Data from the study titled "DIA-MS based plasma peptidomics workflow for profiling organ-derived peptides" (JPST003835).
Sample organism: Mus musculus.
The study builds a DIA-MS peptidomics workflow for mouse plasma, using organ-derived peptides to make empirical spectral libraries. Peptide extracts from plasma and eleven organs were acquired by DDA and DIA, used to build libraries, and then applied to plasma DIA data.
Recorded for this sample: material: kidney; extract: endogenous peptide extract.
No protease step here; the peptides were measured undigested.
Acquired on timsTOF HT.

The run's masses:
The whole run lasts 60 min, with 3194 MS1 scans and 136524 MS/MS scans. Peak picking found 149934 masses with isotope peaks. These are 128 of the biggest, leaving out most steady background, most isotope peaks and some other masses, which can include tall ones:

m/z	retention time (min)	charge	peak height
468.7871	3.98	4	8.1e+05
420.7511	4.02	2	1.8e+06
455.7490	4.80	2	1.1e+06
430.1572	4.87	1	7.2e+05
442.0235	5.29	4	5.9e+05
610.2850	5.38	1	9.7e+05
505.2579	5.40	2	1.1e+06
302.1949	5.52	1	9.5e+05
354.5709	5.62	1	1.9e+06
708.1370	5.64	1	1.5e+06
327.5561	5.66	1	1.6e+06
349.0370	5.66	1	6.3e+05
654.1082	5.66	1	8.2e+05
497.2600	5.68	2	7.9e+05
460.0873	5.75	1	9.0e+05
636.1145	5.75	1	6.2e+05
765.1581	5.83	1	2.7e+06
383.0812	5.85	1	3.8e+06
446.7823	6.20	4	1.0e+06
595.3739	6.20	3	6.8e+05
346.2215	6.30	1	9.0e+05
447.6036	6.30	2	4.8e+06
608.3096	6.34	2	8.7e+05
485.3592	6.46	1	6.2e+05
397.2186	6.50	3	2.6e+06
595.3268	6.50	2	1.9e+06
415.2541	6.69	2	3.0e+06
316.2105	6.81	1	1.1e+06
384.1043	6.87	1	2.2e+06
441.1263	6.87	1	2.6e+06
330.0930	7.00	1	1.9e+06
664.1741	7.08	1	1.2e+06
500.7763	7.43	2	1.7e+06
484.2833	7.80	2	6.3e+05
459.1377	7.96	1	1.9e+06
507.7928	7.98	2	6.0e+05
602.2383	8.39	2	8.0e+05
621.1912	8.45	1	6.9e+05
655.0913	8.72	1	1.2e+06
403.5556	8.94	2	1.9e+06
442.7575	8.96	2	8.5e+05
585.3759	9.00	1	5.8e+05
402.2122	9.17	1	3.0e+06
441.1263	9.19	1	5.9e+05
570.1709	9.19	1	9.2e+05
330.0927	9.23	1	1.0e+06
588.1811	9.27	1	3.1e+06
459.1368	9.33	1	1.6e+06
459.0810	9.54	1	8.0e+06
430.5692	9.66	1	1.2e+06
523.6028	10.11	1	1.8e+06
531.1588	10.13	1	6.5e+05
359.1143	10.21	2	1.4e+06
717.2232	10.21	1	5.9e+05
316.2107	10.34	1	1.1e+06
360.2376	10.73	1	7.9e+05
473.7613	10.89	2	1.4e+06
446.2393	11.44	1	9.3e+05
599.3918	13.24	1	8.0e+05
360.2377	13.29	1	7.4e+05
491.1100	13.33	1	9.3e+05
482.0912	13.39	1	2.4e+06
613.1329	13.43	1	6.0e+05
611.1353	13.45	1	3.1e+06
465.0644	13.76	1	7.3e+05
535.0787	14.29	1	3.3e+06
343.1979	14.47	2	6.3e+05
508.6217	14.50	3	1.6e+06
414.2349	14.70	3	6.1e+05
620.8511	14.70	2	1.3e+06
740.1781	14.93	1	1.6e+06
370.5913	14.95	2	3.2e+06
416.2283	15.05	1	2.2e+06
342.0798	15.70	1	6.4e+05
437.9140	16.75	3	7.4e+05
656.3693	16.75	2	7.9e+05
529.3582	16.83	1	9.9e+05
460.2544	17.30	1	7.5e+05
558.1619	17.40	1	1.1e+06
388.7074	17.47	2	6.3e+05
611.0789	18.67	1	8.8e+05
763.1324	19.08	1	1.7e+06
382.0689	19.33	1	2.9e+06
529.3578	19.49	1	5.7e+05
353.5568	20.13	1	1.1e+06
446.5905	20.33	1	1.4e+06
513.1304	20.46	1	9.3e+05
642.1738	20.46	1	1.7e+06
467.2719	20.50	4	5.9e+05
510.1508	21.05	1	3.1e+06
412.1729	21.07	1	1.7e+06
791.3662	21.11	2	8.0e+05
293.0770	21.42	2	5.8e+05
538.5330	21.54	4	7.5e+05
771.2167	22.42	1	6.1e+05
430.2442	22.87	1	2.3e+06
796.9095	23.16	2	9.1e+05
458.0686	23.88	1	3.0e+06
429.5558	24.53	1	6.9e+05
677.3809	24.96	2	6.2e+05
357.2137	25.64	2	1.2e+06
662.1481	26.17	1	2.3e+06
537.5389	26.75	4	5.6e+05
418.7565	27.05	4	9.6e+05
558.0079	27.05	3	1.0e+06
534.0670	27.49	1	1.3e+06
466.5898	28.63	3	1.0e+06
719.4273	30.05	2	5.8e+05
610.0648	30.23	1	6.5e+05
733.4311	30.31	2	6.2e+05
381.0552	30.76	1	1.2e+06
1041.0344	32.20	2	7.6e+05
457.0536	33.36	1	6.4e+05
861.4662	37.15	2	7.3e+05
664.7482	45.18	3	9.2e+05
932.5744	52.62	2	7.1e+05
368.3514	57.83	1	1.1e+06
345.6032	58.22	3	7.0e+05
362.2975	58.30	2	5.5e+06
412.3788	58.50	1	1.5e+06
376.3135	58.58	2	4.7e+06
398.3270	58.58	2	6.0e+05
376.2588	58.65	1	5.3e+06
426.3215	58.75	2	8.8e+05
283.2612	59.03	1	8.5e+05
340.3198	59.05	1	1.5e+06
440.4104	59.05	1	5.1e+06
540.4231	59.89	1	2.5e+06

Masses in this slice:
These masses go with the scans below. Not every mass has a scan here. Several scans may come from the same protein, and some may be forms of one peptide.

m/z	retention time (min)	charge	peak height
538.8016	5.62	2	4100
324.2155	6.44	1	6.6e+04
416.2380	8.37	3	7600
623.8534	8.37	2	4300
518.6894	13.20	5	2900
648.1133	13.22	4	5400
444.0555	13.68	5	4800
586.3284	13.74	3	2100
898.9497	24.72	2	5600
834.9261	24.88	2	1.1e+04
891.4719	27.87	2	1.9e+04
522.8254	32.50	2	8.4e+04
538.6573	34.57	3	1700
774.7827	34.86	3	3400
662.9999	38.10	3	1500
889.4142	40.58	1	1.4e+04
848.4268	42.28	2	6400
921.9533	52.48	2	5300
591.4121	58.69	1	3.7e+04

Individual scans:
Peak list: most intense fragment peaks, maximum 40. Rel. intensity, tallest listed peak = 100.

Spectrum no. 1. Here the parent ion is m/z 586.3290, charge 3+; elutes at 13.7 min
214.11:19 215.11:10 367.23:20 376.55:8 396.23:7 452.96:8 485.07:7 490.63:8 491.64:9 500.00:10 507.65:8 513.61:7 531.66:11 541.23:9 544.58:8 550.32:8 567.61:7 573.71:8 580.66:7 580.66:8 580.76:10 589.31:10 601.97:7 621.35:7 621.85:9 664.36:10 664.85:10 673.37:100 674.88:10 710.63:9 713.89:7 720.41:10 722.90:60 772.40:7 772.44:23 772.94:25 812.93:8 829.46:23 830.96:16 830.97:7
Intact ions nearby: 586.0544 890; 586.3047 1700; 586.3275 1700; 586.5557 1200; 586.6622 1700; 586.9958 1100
Suggested sequence: VNVVPTFGKKKGPNANS (prob. 90%)
Assignments:
214.11 19 b2
215.11 10 unknown
367.23 20 unknown
376.55 8 unknown
396.23 7 unknown
452.96 8 unknown
485.07 7 unknown
490.63 8 unknown
491.64 9 unknown
500.00 10 unknown
507.65 8 unknown
513.61 7 unknown
531.66 11 unknown
541.23 9 y6-H2O
544.58 8 unknown
550.32 8 unknown
567.61 7 unknown
573.71 8 unknown
580.66 7 p-NH3³⁺
580.66 8 unknown
580.76 10 unknown
589.31 10 unknown
601.97 7 unknown
621.35 7 unknown
621.85 9 unknown
664.36 10 y13-H2O²⁺
664.85 10 y13-NH3²⁺
673.37 100 y13²⁺
674.88 10 unknown
710.63 9 unknown
713.89 7 y14-H2O²⁺
720.41 10 unknown
722.90 60 y14²⁺
772.40 7 unknown
772.44 23 y15²⁺
772.94 25 y15²⁺+i
812.93 8 unknown
829.46 23 y16²⁺
830.96 16 unknown
830.97 7 unknown

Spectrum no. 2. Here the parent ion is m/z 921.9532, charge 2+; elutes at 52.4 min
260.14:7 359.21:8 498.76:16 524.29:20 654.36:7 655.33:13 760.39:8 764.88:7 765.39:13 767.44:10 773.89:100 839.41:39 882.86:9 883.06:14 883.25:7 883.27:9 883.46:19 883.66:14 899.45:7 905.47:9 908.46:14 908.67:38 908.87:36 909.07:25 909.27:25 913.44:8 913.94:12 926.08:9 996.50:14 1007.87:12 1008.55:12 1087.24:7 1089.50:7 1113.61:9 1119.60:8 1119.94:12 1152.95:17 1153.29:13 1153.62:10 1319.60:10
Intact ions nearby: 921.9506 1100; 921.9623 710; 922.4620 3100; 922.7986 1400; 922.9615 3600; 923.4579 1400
Suggested sequence: (ac)-SSMTQNLREVMKVMF (prob. 90%)
Assignments:
260.14 7 unknown
359.21 8 int. VMK
498.76 16 unknown
524.29 20 y4
654.36 7 unknown
655.33 13 y5
760.39 8 unknown
764.88 7 b13-H2O²⁺
765.39 13 b13-H2O²⁺+i
767.44 10 unknown
773.89 100 b13²⁺
839.41 39 b14²⁺
882.86 9 unknown
883.06 14 unknown
883.25 7 unknown
883.27 9 unknown
883.46 19 unknown
883.66 14 unknown
899.45 7 unknown
905.47 9 unknown
908.46 14 unknown
908.67 38 unknown
908.87 36 unknown
909.07 25 unknown
909.27 25 unknown
913.44 8 p-NH3²⁺
913.94 12 p-NH3²⁺+i
926.08 9 unknown
996.50 14 unknown
1007.87 12 unknown
1008.55 12 unknown
1087.24 7 unknown
1089.50 7 b9
1113.61 9 unknown
1119.60 8 unknown
1119.94 12 unknown
1152.95 17 unknown
1153.29 13 unknown
1153.62 10 unknown
1319.60 10 b11

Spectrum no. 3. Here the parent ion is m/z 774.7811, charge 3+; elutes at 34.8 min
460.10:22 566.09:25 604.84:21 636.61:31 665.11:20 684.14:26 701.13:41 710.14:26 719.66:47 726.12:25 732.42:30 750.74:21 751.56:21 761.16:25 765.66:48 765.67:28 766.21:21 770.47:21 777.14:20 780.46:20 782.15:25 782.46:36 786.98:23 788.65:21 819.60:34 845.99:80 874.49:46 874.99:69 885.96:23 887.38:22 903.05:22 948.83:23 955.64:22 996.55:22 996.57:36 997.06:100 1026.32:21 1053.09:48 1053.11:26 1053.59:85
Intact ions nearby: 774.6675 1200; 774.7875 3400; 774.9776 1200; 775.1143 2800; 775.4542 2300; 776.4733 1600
Suggested sequence: ALPRGSRVEIEAIAVQGPFIKA (prob. 90%)
Assignments:
460.10 22 unknown
566.09 25 unknown
604.84 21 b11²⁺
636.61 31 unknown
665.11 20 unknown
684.14 26 unknown
701.13 41 unknown
710.14 26 unknown
719.66 47 unknown
726.12 25 unknown
732.42 30 b14²⁺
750.74 21 unknown
751.56 21 unknown
761.16 25 unknown
765.66 48 unknown
765.67 28 unknown
766.21 21 unknown
770.47 21 unknown
777.14 20 unknown
780.46 20 unknown
782.15 25 unknown
782.46 36 unknown
786.98 23 unknown
788.65 21 unknown
819.60 34 unknown
845.99 80 b16²⁺
874.49 46 b17²⁺
874.99 69 b17²⁺+i
885.96 23 unknown
887.38 22 unknown
903.05 22 unknown
948.83 23 unknown
955.64 22 unknown
996.55 22 b19²⁺
996.57 36 unknown
997.06 100 unknown
1026.32 21 unknown
1053.09 48 b20²⁺
1053.11 26 unknown
1053.59 85 b20²⁺+i

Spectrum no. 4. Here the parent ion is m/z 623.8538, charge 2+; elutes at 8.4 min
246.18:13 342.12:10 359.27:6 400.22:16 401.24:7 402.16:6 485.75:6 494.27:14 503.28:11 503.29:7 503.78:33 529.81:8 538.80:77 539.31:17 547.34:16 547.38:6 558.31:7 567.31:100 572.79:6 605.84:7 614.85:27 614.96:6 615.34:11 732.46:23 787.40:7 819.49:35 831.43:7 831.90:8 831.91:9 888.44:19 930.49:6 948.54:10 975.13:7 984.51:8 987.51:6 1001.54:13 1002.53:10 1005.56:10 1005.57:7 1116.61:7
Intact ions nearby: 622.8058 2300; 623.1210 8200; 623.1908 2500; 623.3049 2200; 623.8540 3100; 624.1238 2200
Suggested sequence: LGAGESGKSTIVK (prob. 99%)
Assignments:
246.18 13 y2
342.12 10 unknown
359.27 6 y3
400.22 16 unknown
401.24 7 y8-H2O²⁺
402.16 6 unknown
485.75 6 unknown
494.27 14 y10-H2O²⁺
503.28 11 y10²⁺
503.29 7 unknown
503.78 33 unknown
529.81 8 unknown
538.80 77 y11²⁺
539.31 17 unknown
547.34 16 y5
547.38 6 unknown
558.31 7 y12-H2O²⁺
567.31 100 y12²⁺
572.79 6 unknown
605.84 7 unknown
614.85 27 p-H2O²⁺
614.96 6 unknown
615.34 11 p-NH3²⁺
732.46 23 y7
787.40 7 b9
819.49 35 y8
831.43 7 unknown
831.90 8 unknown
831.91 9 unknown
888.44 19 b10
930.49 6 unknown
948.54 10 y9
975.13 7 unknown
984.51 8 b11-NH3
987.51 6 unknown
1001.54 13 b11
1002.53 10 unknown
1005.56 10 y10
1005.57 7 unknown
1116.61 7 y12-NH3

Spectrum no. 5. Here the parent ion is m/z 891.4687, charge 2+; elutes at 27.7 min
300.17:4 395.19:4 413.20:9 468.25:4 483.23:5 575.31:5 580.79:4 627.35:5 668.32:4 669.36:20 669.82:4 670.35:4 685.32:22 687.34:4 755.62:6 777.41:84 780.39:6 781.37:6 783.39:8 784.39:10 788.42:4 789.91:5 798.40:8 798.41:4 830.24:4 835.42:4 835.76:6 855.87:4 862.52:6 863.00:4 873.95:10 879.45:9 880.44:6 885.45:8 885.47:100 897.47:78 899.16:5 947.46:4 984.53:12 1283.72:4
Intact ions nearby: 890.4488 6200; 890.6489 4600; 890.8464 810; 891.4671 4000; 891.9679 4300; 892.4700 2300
Suggested sequence: LDPSSGQLVPGGVVEEAK (prob. 90%)
Assignments:
300.17 4 unknown
395.19 4 unknown
413.20 9 b4
468.25 4 unknown
483.23 5 unknown
575.31 5 y5
580.79 4 unknown
627.35 5 unknown
668.32 4 unknown
669.36 20 unknown
669.82 4 unknown
670.35 4 unknown
685.32 22 b7
687.34 4 unknown
755.62 6 unknown
777.41 84 y16²⁺
780.39 6 b8-H2O
781.37 6 b8-NH3
783.39 8 unknown
784.39 10 unknown
788.42 4 y8
789.91 5 unknown
798.40 8 b8
798.41 4 unknown
830.24 4 unknown
835.42 4 unknown
835.76 6 unknown
855.87 4 unknown
862.52 6 unknown
863.00 4 unknown
873.95 10 unknown
879.45 9 b9-H2O
880.44 6 b9-NH3
885.45 8 unknown
885.47 100 y9
897.47 78 b9
899.16 5 unknown
947.46 4 unknown
984.53 12 y10
1283.72 4 unknown

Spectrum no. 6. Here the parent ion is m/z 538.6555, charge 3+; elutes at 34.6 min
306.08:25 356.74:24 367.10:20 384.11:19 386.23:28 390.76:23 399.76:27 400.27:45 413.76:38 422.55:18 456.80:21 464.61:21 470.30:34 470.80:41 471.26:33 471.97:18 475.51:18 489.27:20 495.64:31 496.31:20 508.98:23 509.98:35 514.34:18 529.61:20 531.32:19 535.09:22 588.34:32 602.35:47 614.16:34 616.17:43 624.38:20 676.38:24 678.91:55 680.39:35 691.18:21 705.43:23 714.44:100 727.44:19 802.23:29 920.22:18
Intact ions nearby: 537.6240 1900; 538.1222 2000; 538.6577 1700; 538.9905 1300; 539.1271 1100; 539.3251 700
Suggested sequence: (ac)-SSIIRKVISTTKAPA (prob. 99%)
Assignments:
306.08 25 unknown
356.74 24 unknown
367.10 20 unknown
384.11 19 unknown
386.23 28 y4
390.76 23 unknown
399.76 27 unknown
400.27 45 unknown
413.76 38 b7²⁺
422.55 18 unknown
456.80 21 unknown
464.61 21 unknown
470.30 34 b8²⁺
470.80 41 unknown
471.26 33 unknown
471.97 18 unknown
475.51 18 unknown
489.27 20 unknown
495.64 31 y14³⁺
496.31 20 unknown
508.98 23 unknown
509.98 35 unknown
514.34 18 unknown
529.61 20 unknown
531.32 19 unknown
535.09 22 unknown
588.34 32 y6
602.35 47 unknown
614.16 34 unknown
616.17 43 unknown
624.38 20 unknown
676.38 24 unknown
678.91 55 b12²⁺
680.39 35 unknown
691.18 21 unknown
705.43 23 b13-H2O²⁺
714.44 100 b13²⁺
727.44 19 b6
802.23 29 unknown
920.22 18 unknown

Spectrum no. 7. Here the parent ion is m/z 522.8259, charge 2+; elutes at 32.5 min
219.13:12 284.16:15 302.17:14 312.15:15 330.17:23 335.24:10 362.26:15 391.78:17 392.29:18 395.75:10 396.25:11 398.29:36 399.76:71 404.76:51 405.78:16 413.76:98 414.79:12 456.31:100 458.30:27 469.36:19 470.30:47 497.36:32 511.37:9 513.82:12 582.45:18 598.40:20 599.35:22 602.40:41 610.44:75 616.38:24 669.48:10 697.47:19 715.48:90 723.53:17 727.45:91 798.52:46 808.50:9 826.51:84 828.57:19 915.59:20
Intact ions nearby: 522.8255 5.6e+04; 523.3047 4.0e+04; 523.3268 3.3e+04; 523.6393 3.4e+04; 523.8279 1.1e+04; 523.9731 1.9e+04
Against scan 6, the neutral mass is about 569.31 Da lighter. The peaks in common include scan 6's b6, b7²⁺ and b8²⁺.
Suggested sequence: (ac)-SSIIRKVIS (prob. 99%)
Assignments:
219.13 12 y2
284.16 15 unknown
302.17 14 a3
312.15 15 b3-H2O
330.17 23 b3
335.24 10 unknown
362.26 15 unknown
391.78 17 unknown
392.29 18 unknown
395.75 10 unknown
396.25 11 unknown
398.29 36 int. IRK
399.76 71 unknown
404.76 51 b7-H2O²⁺
405.78 16 y7-H2O²⁺
413.76 98 b7²⁺
414.79 12 y7²⁺
456.31 100 unknown
458.30 27 y8²⁺
469.36 19 unknown
470.30 47 b8²⁺
497.36 32 int. IRKV
511.37 9 int. IIRK
513.82 12 p-H2O²⁺
582.45 18 unknown
598.40 20 unknown
599.35 22 b5
602.40 41 y5
610.44 75 unknown
616.38 24 unknown
669.48 10 unknown
697.47 19 y6-H2O
715.48 90 y6
723.53 17 unknown
727.45 91 b6
798.52 46 a7
808.50 9 b7-H2O
826.51 84 b7
828.57 19 y7
915.59 20 y8

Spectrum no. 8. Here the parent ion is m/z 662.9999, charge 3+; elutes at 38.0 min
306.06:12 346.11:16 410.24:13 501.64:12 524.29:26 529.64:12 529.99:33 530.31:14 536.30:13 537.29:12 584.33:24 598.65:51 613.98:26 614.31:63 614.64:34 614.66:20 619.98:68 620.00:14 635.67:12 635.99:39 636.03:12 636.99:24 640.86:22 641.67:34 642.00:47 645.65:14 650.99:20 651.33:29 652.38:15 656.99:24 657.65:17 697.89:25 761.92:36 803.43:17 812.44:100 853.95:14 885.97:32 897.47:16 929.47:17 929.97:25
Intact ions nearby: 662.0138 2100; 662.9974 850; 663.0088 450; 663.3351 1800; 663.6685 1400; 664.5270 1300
Suggested sequence: (ac)-SSM(ox)TQNLREVMKVMFK (prob. 99%)
Assignments:
306.06 12 unknown
346.11 16 b3-H2O
410.24 13 unknown
501.64 12 unknown
524.29 26 y4
529.64 12 unknown
529.99 33 unknown
530.31 14 unknown
536.30 13 unknown
537.29 12 unknown
584.33 24 y9²⁺
598.65 51 unknown
613.98 26 unknown
614.31 63 unknown
614.64 34 unknown
614.66 20 unknown
619.98 68 y15³⁺
620.00 14 unknown
635.67 12 unknown
635.99 39 unknown
636.03 12 unknown
636.99 24 unknown
640.86 22 y10²⁺
641.67 34 p-CH4SO³⁺
642.00 47 p-CH4SO³⁺+i
645.65 14 unknown
650.99 20 unknown
651.33 29 unknown
652.38 15 y5
656.99 24 p-H2O³⁺
657.65 17 unknown
697.89 25 y11²⁺
761.92 36 y12²⁺
803.43 17 y13-H2O²⁺
812.44 100 y13²⁺
853.95 14 y14-CH4SO²⁺
885.97 32 y14²⁺
897.47 16 y15-CH4SO²⁺
929.47 17 y15²⁺
929.97 25 y15²⁺+i

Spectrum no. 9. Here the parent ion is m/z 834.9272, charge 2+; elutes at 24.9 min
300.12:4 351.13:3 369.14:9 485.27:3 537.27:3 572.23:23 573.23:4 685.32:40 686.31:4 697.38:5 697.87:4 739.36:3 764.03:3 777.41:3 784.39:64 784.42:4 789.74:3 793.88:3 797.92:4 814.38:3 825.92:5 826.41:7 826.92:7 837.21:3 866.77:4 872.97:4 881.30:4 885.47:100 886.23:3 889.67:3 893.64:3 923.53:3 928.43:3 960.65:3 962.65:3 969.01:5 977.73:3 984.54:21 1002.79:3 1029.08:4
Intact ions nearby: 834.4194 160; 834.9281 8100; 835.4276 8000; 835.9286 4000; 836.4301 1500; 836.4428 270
Compared with scan 5, the neutral mass is about 113.08 Da lighter. Recurring here: that scan's y9, y10 and y16²⁺. Shifted by that mass: that scan's b4 to 300.12 (b3 here), b7 to 572.23 (b6 here), b8 to 685.32 (b7 here), b9 to 784.39 (b8 here).
Suggested sequence: DPSSGQLVPGGVVEEAK (prob. 90%)
Assignments:
300.12 4 b3
351.13 3 unknown
369.14 9 b4-H2O
485.27 3 unknown
537.27 3 unknown
572.23 23 b6
573.23 4 unknown
685.32 40 b7
686.31 4 unknown
697.38 5 unknown
697.87 4 unknown
739.36 3 unknown
764.03 3 unknown
777.41 3 y16²⁺
784.39 64 b8
784.42 4 unknown
789.74 3 unknown
793.88 3 unknown
797.92 4 unknown
814.38 3 unknown
825.92 5 p-H2O²⁺
826.41 7 p-NH3²⁺
826.92 7 unknown
837.21 3 unknown
866.77 4 unknown
872.97 4 unknown
881.30 4 unknown
885.47 100 y9
886.23 3 unknown
889.67 3 unknown
893.64 3 unknown
923.53 3 unknown
928.43 3 unknown
960.65 3 unknown
962.65 3 unknown
969.01 5 unknown
977.73 3 unknown
984.54 21 y10
1002.79 3 unknown
1029.08 4 unknown

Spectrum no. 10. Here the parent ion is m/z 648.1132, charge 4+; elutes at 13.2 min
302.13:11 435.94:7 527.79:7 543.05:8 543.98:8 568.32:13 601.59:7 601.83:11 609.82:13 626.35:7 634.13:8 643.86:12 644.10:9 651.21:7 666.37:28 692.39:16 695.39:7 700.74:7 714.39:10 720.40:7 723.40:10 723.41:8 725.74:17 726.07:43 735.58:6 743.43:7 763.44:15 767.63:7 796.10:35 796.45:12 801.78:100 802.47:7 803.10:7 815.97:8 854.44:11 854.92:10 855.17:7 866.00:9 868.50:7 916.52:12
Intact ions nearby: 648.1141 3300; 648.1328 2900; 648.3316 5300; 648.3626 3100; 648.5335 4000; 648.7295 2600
Suggested sequence: SVDLTNKTTGKLIAQGRHTKHLGN (prob. 90%)
Assignments:
302.13 11 b3
435.94 7 unknown
527.79 7 unknown
543.05 8 unknown
543.98 8 y15³⁺
568.32 13 y5
601.59 7 y22⁴⁺
601.83 11 unknown
609.82 13 y11²⁺
626.35 7 y23⁴⁺
634.13 8 unknown
643.86 12 p-NH3⁴⁺
644.10 9 unknown
651.21 7 unknown
666.37 28 y12²⁺
692.39 16 unknown
695.39 7 unknown
700.74 7 unknown
714.39 10 y13-NH3²⁺
720.40 7 unknown
723.40 10 unknown
723.41 8 unknown
725.74 17 y20³⁺
726.07 43 y20³⁺+i
735.58 6 unknown
743.43 7 unknown
763.44 15 y21³⁺
767.63 7 unknown
796.10 35 unknown
796.45 12 unknown
801.78 100 y22³⁺
802.47 7 unknown
803.10 7 unknown
815.97 8 unknown
854.44 11 unknown
854.92 10 unknown
855.17 7 unknown
866.00 9 y16²⁺
868.50 7 unknown
916.52 12 y17²⁺

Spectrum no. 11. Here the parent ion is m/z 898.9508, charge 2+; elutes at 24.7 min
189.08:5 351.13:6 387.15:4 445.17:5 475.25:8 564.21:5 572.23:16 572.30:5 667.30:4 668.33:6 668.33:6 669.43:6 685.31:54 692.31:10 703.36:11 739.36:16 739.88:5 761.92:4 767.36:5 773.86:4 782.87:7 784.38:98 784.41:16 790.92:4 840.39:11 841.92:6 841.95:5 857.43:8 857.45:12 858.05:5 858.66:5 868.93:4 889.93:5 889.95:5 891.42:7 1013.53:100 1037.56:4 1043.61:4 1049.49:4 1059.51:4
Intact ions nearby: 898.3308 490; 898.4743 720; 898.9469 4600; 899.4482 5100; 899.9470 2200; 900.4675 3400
Against scan 9, this peptide measures about 128.05 Da heavier. The peaks in common include that scan's b6, b7 and b8. Shifted by that mass: that scan's y9 to 1013.53 (y10 here).
Suggested sequence: DPSSGQLVPGGVVEEAKQ (prob. 90%)
Assignments:
189.08 5 unknown
351.13 6 unknown
387.15 4 b4
445.17 5 unknown
475.25 8 y4
564.21 5 unknown
572.23 16 b6
572.30 5 unknown
667.30 4 b7-H2O
668.33 6 unknown
668.33 6 unknown
669.43 6 unknown
685.31 54 b7
692.31 10 unknown
703.36 11 y6
739.36 16 unknown
739.88 5 unknown
761.92 4 unknown
767.36 5 b8-NH3
773.86 4 unknown
782.87 7 unknown
784.38 98 b8
784.41 16 unknown
790.92 4 unknown
840.39 11 unknown
841.92 6 unknown
841.95 5 unknown
857.43 8 unknown
857.45 12 unknown
858.05 5 unknown
858.66 5 unknown
868.93 4 unknown
889.93 5 unknown
889.95 5 p-H2O²⁺
891.42 7 unknown
1013.53 100 y10
1037.56 4 unknown
1043.61 4 unknown
1049.49 4 unknown
1059.51 4 unknown

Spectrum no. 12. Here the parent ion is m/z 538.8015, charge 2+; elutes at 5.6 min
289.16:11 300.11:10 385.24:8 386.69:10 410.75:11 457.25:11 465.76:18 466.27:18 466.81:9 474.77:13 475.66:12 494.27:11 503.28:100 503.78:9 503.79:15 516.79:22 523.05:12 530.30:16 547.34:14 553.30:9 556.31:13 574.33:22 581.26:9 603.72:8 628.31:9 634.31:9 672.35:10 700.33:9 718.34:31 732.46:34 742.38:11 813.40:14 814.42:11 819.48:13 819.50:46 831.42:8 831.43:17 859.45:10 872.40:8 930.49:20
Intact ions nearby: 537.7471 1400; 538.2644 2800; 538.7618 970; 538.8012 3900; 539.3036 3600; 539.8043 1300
Relative to scan 4, the neutral mass is about 170.10 Da lighter. Shared peaks include that scan's y5, y7, y8 and y10²⁺. Shifted by that mass: scan 4's b10 to 718.34 (b8 here), b11 to 831.42 (b9 here).
Suggested sequence: AGESGKSTIVK (prob. 99%)
Assignments:
289.16 11 unknown
300.11 10 unknown
385.24 8 unknown
386.69 10 unknown
410.75 11 unknown
457.25 11 unknown
465.76 18 y9-H2O²⁺
466.27 18 y9-H2O²⁺+i
466.81 9 unknown
474.77 13 y9²⁺
475.66 12 unknown
494.27 11 y10-H2O²⁺
503.28 100 y10²⁺
503.78 9 unknown
503.79 15 unknown
516.79 22 unknown
523.05 12 unknown
530.30 16 p-NH3²⁺
547.34 14 y5
553.30 9 unknown
556.31 13 unknown
574.33 22 unknown
581.26 9 unknown
603.72 8 unknown
628.31 9 unknown
634.31 9 unknown
672.35 10 unknown
700.33 9 b8-H2O
718.34 31 b8
732.46 34 y7
742.38 11 unknown
813.40 14 b9-H2O
814.42 11 unknown
819.48 13 unknown
819.50 46 y8
831.42 8 b9
831.43 17 unknown
859.45 10 unknown
872.40 8 unknown
930.49 20 b10

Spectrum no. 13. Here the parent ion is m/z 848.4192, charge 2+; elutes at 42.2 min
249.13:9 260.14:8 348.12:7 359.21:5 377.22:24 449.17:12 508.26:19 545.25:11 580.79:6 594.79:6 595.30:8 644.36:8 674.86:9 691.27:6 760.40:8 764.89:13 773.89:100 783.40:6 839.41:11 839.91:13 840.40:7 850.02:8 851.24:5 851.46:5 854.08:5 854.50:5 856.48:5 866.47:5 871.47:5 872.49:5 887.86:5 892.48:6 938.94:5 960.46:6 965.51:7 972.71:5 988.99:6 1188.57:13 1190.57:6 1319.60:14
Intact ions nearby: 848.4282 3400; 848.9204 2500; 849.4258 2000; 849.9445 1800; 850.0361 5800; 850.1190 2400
Relative to scan 2, the neutral mass is about 147.07 Da lighter. The peaks in common include scan 2's b11 and b13²⁺. Shifted by that mass: that scan's y4 to 377.22 (y3 here), y5 to 508.26 (y4 here).
Suggested sequence: (ac)-SSMTQNLREVMKVM (prob. 99%)
Assignments:
249.13 9 y2
260.14 8 int. MK
348.12 7 b3
359.21 5 y3-H2O
377.22 24 y3
449.17 12 b4
508.26 19 y4
545.25 11 b9²⁺
580.79 6 unknown
594.79 6 b10²⁺
595.30 8 b10²⁺+i
644.36 8 unknown
674.86 9 y11²⁺
691.27 6 b6
760.40 8 unknown
764.89 13 b13-H2O²⁺
773.89 100 b13²⁺
783.40 6 unknown
839.41 11 p-H2O²⁺
839.91 13 p-NH3²⁺
840.40 7 unknown
850.02 8 unknown
851.24 5 unknown
851.46 5 unknown
854.08 5 unknown
854.50 5 unknown
856.48 5 unknown
866.47 5 unknown
871.47 5 unknown
872.49 5 unknown
887.86 5 unknown
892.48 6 y7
938.94 5 unknown
960.46 6 b8
965.51 7 unknown
972.71 5 unknown
988.99 6 unknown
1188.57 13 b10
1190.57 6 unknown
1319.60 14 b11

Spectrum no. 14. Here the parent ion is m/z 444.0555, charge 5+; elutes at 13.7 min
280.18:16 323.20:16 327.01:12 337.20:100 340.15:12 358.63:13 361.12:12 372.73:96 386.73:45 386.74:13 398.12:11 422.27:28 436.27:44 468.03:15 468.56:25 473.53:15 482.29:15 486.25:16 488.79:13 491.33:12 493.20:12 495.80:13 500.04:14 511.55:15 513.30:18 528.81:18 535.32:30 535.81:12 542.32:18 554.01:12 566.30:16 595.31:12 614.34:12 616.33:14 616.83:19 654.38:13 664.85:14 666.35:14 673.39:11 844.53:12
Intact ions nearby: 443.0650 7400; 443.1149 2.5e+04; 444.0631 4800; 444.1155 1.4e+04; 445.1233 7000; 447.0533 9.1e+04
Suggested sequence: RRFVNVVPTFGKKKGPNANS (prob. 90%)
Assignments:
280.18 16 b4²⁺
323.20 16 unknown
327.01 12 unknown
337.20 100 b5²⁺
340.15 12 unknown
358.63 13 unknown
361.12 12 unknown
372.73 96 unknown
386.73 45 b6²⁺
386.74 13 unknown
398.12 11 unknown
422.27 28 unknown
436.27 44 b7²⁺
468.03 15 unknown
468.56 25 unknown
473.53 15 unknown
482.29 15 unknown
486.25 16 unknown
488.79 13 unknown
491.33 12 unknown
493.20 12 unknown
495.80 13 unknown
500.04 14 unknown
511.55 15 unknown
513.30 18 unknown
528.81 18 unknown
535.32 30 b9²⁺
535.81 12 unknown
542.32 18 b4-NH3
554.01 12 unknown
566.30 16 unknown
595.31 12 unknown
614.34 12 unknown
616.33 14 y12-NH3²⁺
616.83 19 y12-NH3²⁺+i
654.38 13 unknown
664.85 14 y13-NH3²⁺
666.35 14 unknown
673.39 11 b5
844.53 12 unknown

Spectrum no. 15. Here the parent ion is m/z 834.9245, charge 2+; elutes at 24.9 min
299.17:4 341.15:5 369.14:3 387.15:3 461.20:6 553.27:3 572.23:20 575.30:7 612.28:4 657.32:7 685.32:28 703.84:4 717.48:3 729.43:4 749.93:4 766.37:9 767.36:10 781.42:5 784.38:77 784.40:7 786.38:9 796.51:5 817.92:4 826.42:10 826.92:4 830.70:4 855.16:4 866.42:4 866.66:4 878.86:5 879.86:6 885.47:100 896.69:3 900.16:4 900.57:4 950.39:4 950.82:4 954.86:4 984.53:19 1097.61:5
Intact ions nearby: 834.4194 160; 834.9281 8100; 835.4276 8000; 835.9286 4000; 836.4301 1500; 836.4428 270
Same precursor as scan 9 and at about the same time. Recurring here: scan 9's b6, b7, b8, y9 and y10.
Suggested sequence: DPSSGQLVPGGVVEEAK (prob. 90%)
Assignments:
299.17 4 unknown
341.15 5 unknown
369.14 3 b4-H2O
387.15 3 b4
461.20 6 unknown
553.27 3 unknown
572.23 20 b6
575.30 7 y5
612.28 4 unknown
657.32 7 a7
685.32 28 b7
703.84 4 unknown
717.48 3 unknown
729.43 4 unknown
749.93 4 unknown
766.37 9 b8-H2O
767.36 10 b8-NH3
781.42 5 unknown
784.38 77 b8
784.40 7 unknown
786.38 9 unknown
796.51 5 unknown
817.92 4 unknown
826.42 10 p-NH3²⁺
826.92 4 unknown
830.70 4 unknown
855.16 4 unknown
866.42 4 unknown
866.66 4 unknown
878.86 5 unknown
879.86 6 unknown
885.47 100 y9
896.69 3 unknown
900.16 4 unknown
900.57 4 unknown
950.39 4 unknown
950.82 4 unknown
954.86 4 unknown
984.53 19 y10
1097.61 5 y11

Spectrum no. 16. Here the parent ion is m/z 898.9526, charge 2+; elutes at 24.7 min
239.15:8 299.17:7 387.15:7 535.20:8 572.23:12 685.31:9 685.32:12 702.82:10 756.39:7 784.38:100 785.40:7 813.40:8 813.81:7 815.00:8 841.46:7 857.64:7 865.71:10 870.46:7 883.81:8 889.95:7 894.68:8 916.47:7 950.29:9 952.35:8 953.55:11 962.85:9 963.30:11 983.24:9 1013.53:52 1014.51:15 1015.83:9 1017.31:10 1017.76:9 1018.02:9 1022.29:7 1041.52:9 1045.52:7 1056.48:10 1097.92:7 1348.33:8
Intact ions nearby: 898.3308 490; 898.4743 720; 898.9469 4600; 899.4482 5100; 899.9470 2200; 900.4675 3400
The same precursor as scan 11 and at about the same time. Recurring here: scan 11's b4, b6, b7, b8 and y10.
Suggested sequence: DPSSGQLVPGGVVEEAKQ (prob. 90%)
Assignments:
239.15 8 unknown
299.17 7 int. GQL
387.15 7 b4
535.20 8 unknown
572.23 12 b6
685.31 9 unknown
685.32 12 b7
702.82 10 unknown
756.39 7 unknown
784.38 100 b8
785.40 7 y7-NH3
813.40 8 unknown
813.81 7 unknown
815.00 8 unknown
841.46 7 unknown
857.64 7 unknown
865.71 10 unknown
870.46 7 unknown
883.81 8 unknown
889.95 7 p-H2O²⁺
894.68 8 unknown
916.47 7 y9
950.29 9 unknown
952.35 8 unknown
953.55 11 unknown
962.85 9 unknown
963.30 11 unknown
983.24 9 unknown
1013.53 52 y10
1014.51 15 unknown
1015.83 9 unknown
1017.31 10 unknown
1017.76 9 unknown
1018.02 9 unknown
1022.29 7 unknown
1041.52 9 unknown
1045.52 7 unknown
1056.48 10 unknown
1097.92 7 unknown
1348.33 8 unknown

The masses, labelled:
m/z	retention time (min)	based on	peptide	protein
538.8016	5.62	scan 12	AGESGKSTIVK	Gnas (or a close relative)
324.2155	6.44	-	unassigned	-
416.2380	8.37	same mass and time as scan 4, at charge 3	LGAGESGKSTIVK	Gnas (or a close relative)
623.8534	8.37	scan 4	LGAGESGKSTIVK	Gnas (or a close relative)
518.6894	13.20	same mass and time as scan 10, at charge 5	SVDLTNKTTGKLIAQGRHTKHLGN	Acot13
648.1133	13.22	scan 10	SVDLTNKTTGKLIAQGRHTKHLGN	Acot13
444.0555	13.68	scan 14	RRFVNVVPTFGKKKGPNANS	Fau
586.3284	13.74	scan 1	VNVVPTFGKKKGPNANS	Fau
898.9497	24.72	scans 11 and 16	DPSSGQLVPGGVVEEAKQ	Rida
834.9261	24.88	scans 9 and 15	DPSSGQLVPGGVVEEAK	Rida
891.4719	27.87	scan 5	LDPSSGQLVPGGVVEEAK	Rida
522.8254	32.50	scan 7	(ac)-SSIIRKVIS	Rida
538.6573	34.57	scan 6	(ac)-SSIIRKVISTTKAPA	Rida
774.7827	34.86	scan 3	ALPRGSRVEIEAIAVQGPFIKA	Rida
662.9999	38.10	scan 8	(ac)-SSM(ox)TQNLREVMKVMFK	Acot13
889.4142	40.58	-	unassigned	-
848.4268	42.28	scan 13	(ac)-SSMTQNLREVMKVM	Acot13
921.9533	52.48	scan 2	(ac)-SSMTQNLREVMKVMF	Acot13
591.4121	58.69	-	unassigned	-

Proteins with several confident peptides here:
- Scans 1 and 14: 2 peptides of Ubiquitin-like FUBI-ribosomal protein eS30 fusion protein (Fau, P62862). These scans cover residues 114-133 of its 133 residues.
- Scans 2, 8, 10 and 13: 4 peptides of Acyl-coenzyme A thioesterase 13 (Acot13, Q9CQR4). These scans cover residues 2-17 and 117-140 of its 140 residues.
- Scans 3, 5, 6, 7, 9, 11, 15 and 16: 6 peptides of 2-iminobutanoate/2-iminopropanoate deaminase (Rida, P52760). These scans cover residues 2-16, 39-57 and 114-135 of its 135 residues.
- Scans 4 and 12: 2 peptides of Guanine nucleotide-binding protein G(s) subunit alpha isoforms XLas (Gnas, Q6R0H7). These scans cover residues 785-797 of its 1133 residues. Each could also come from a close relative.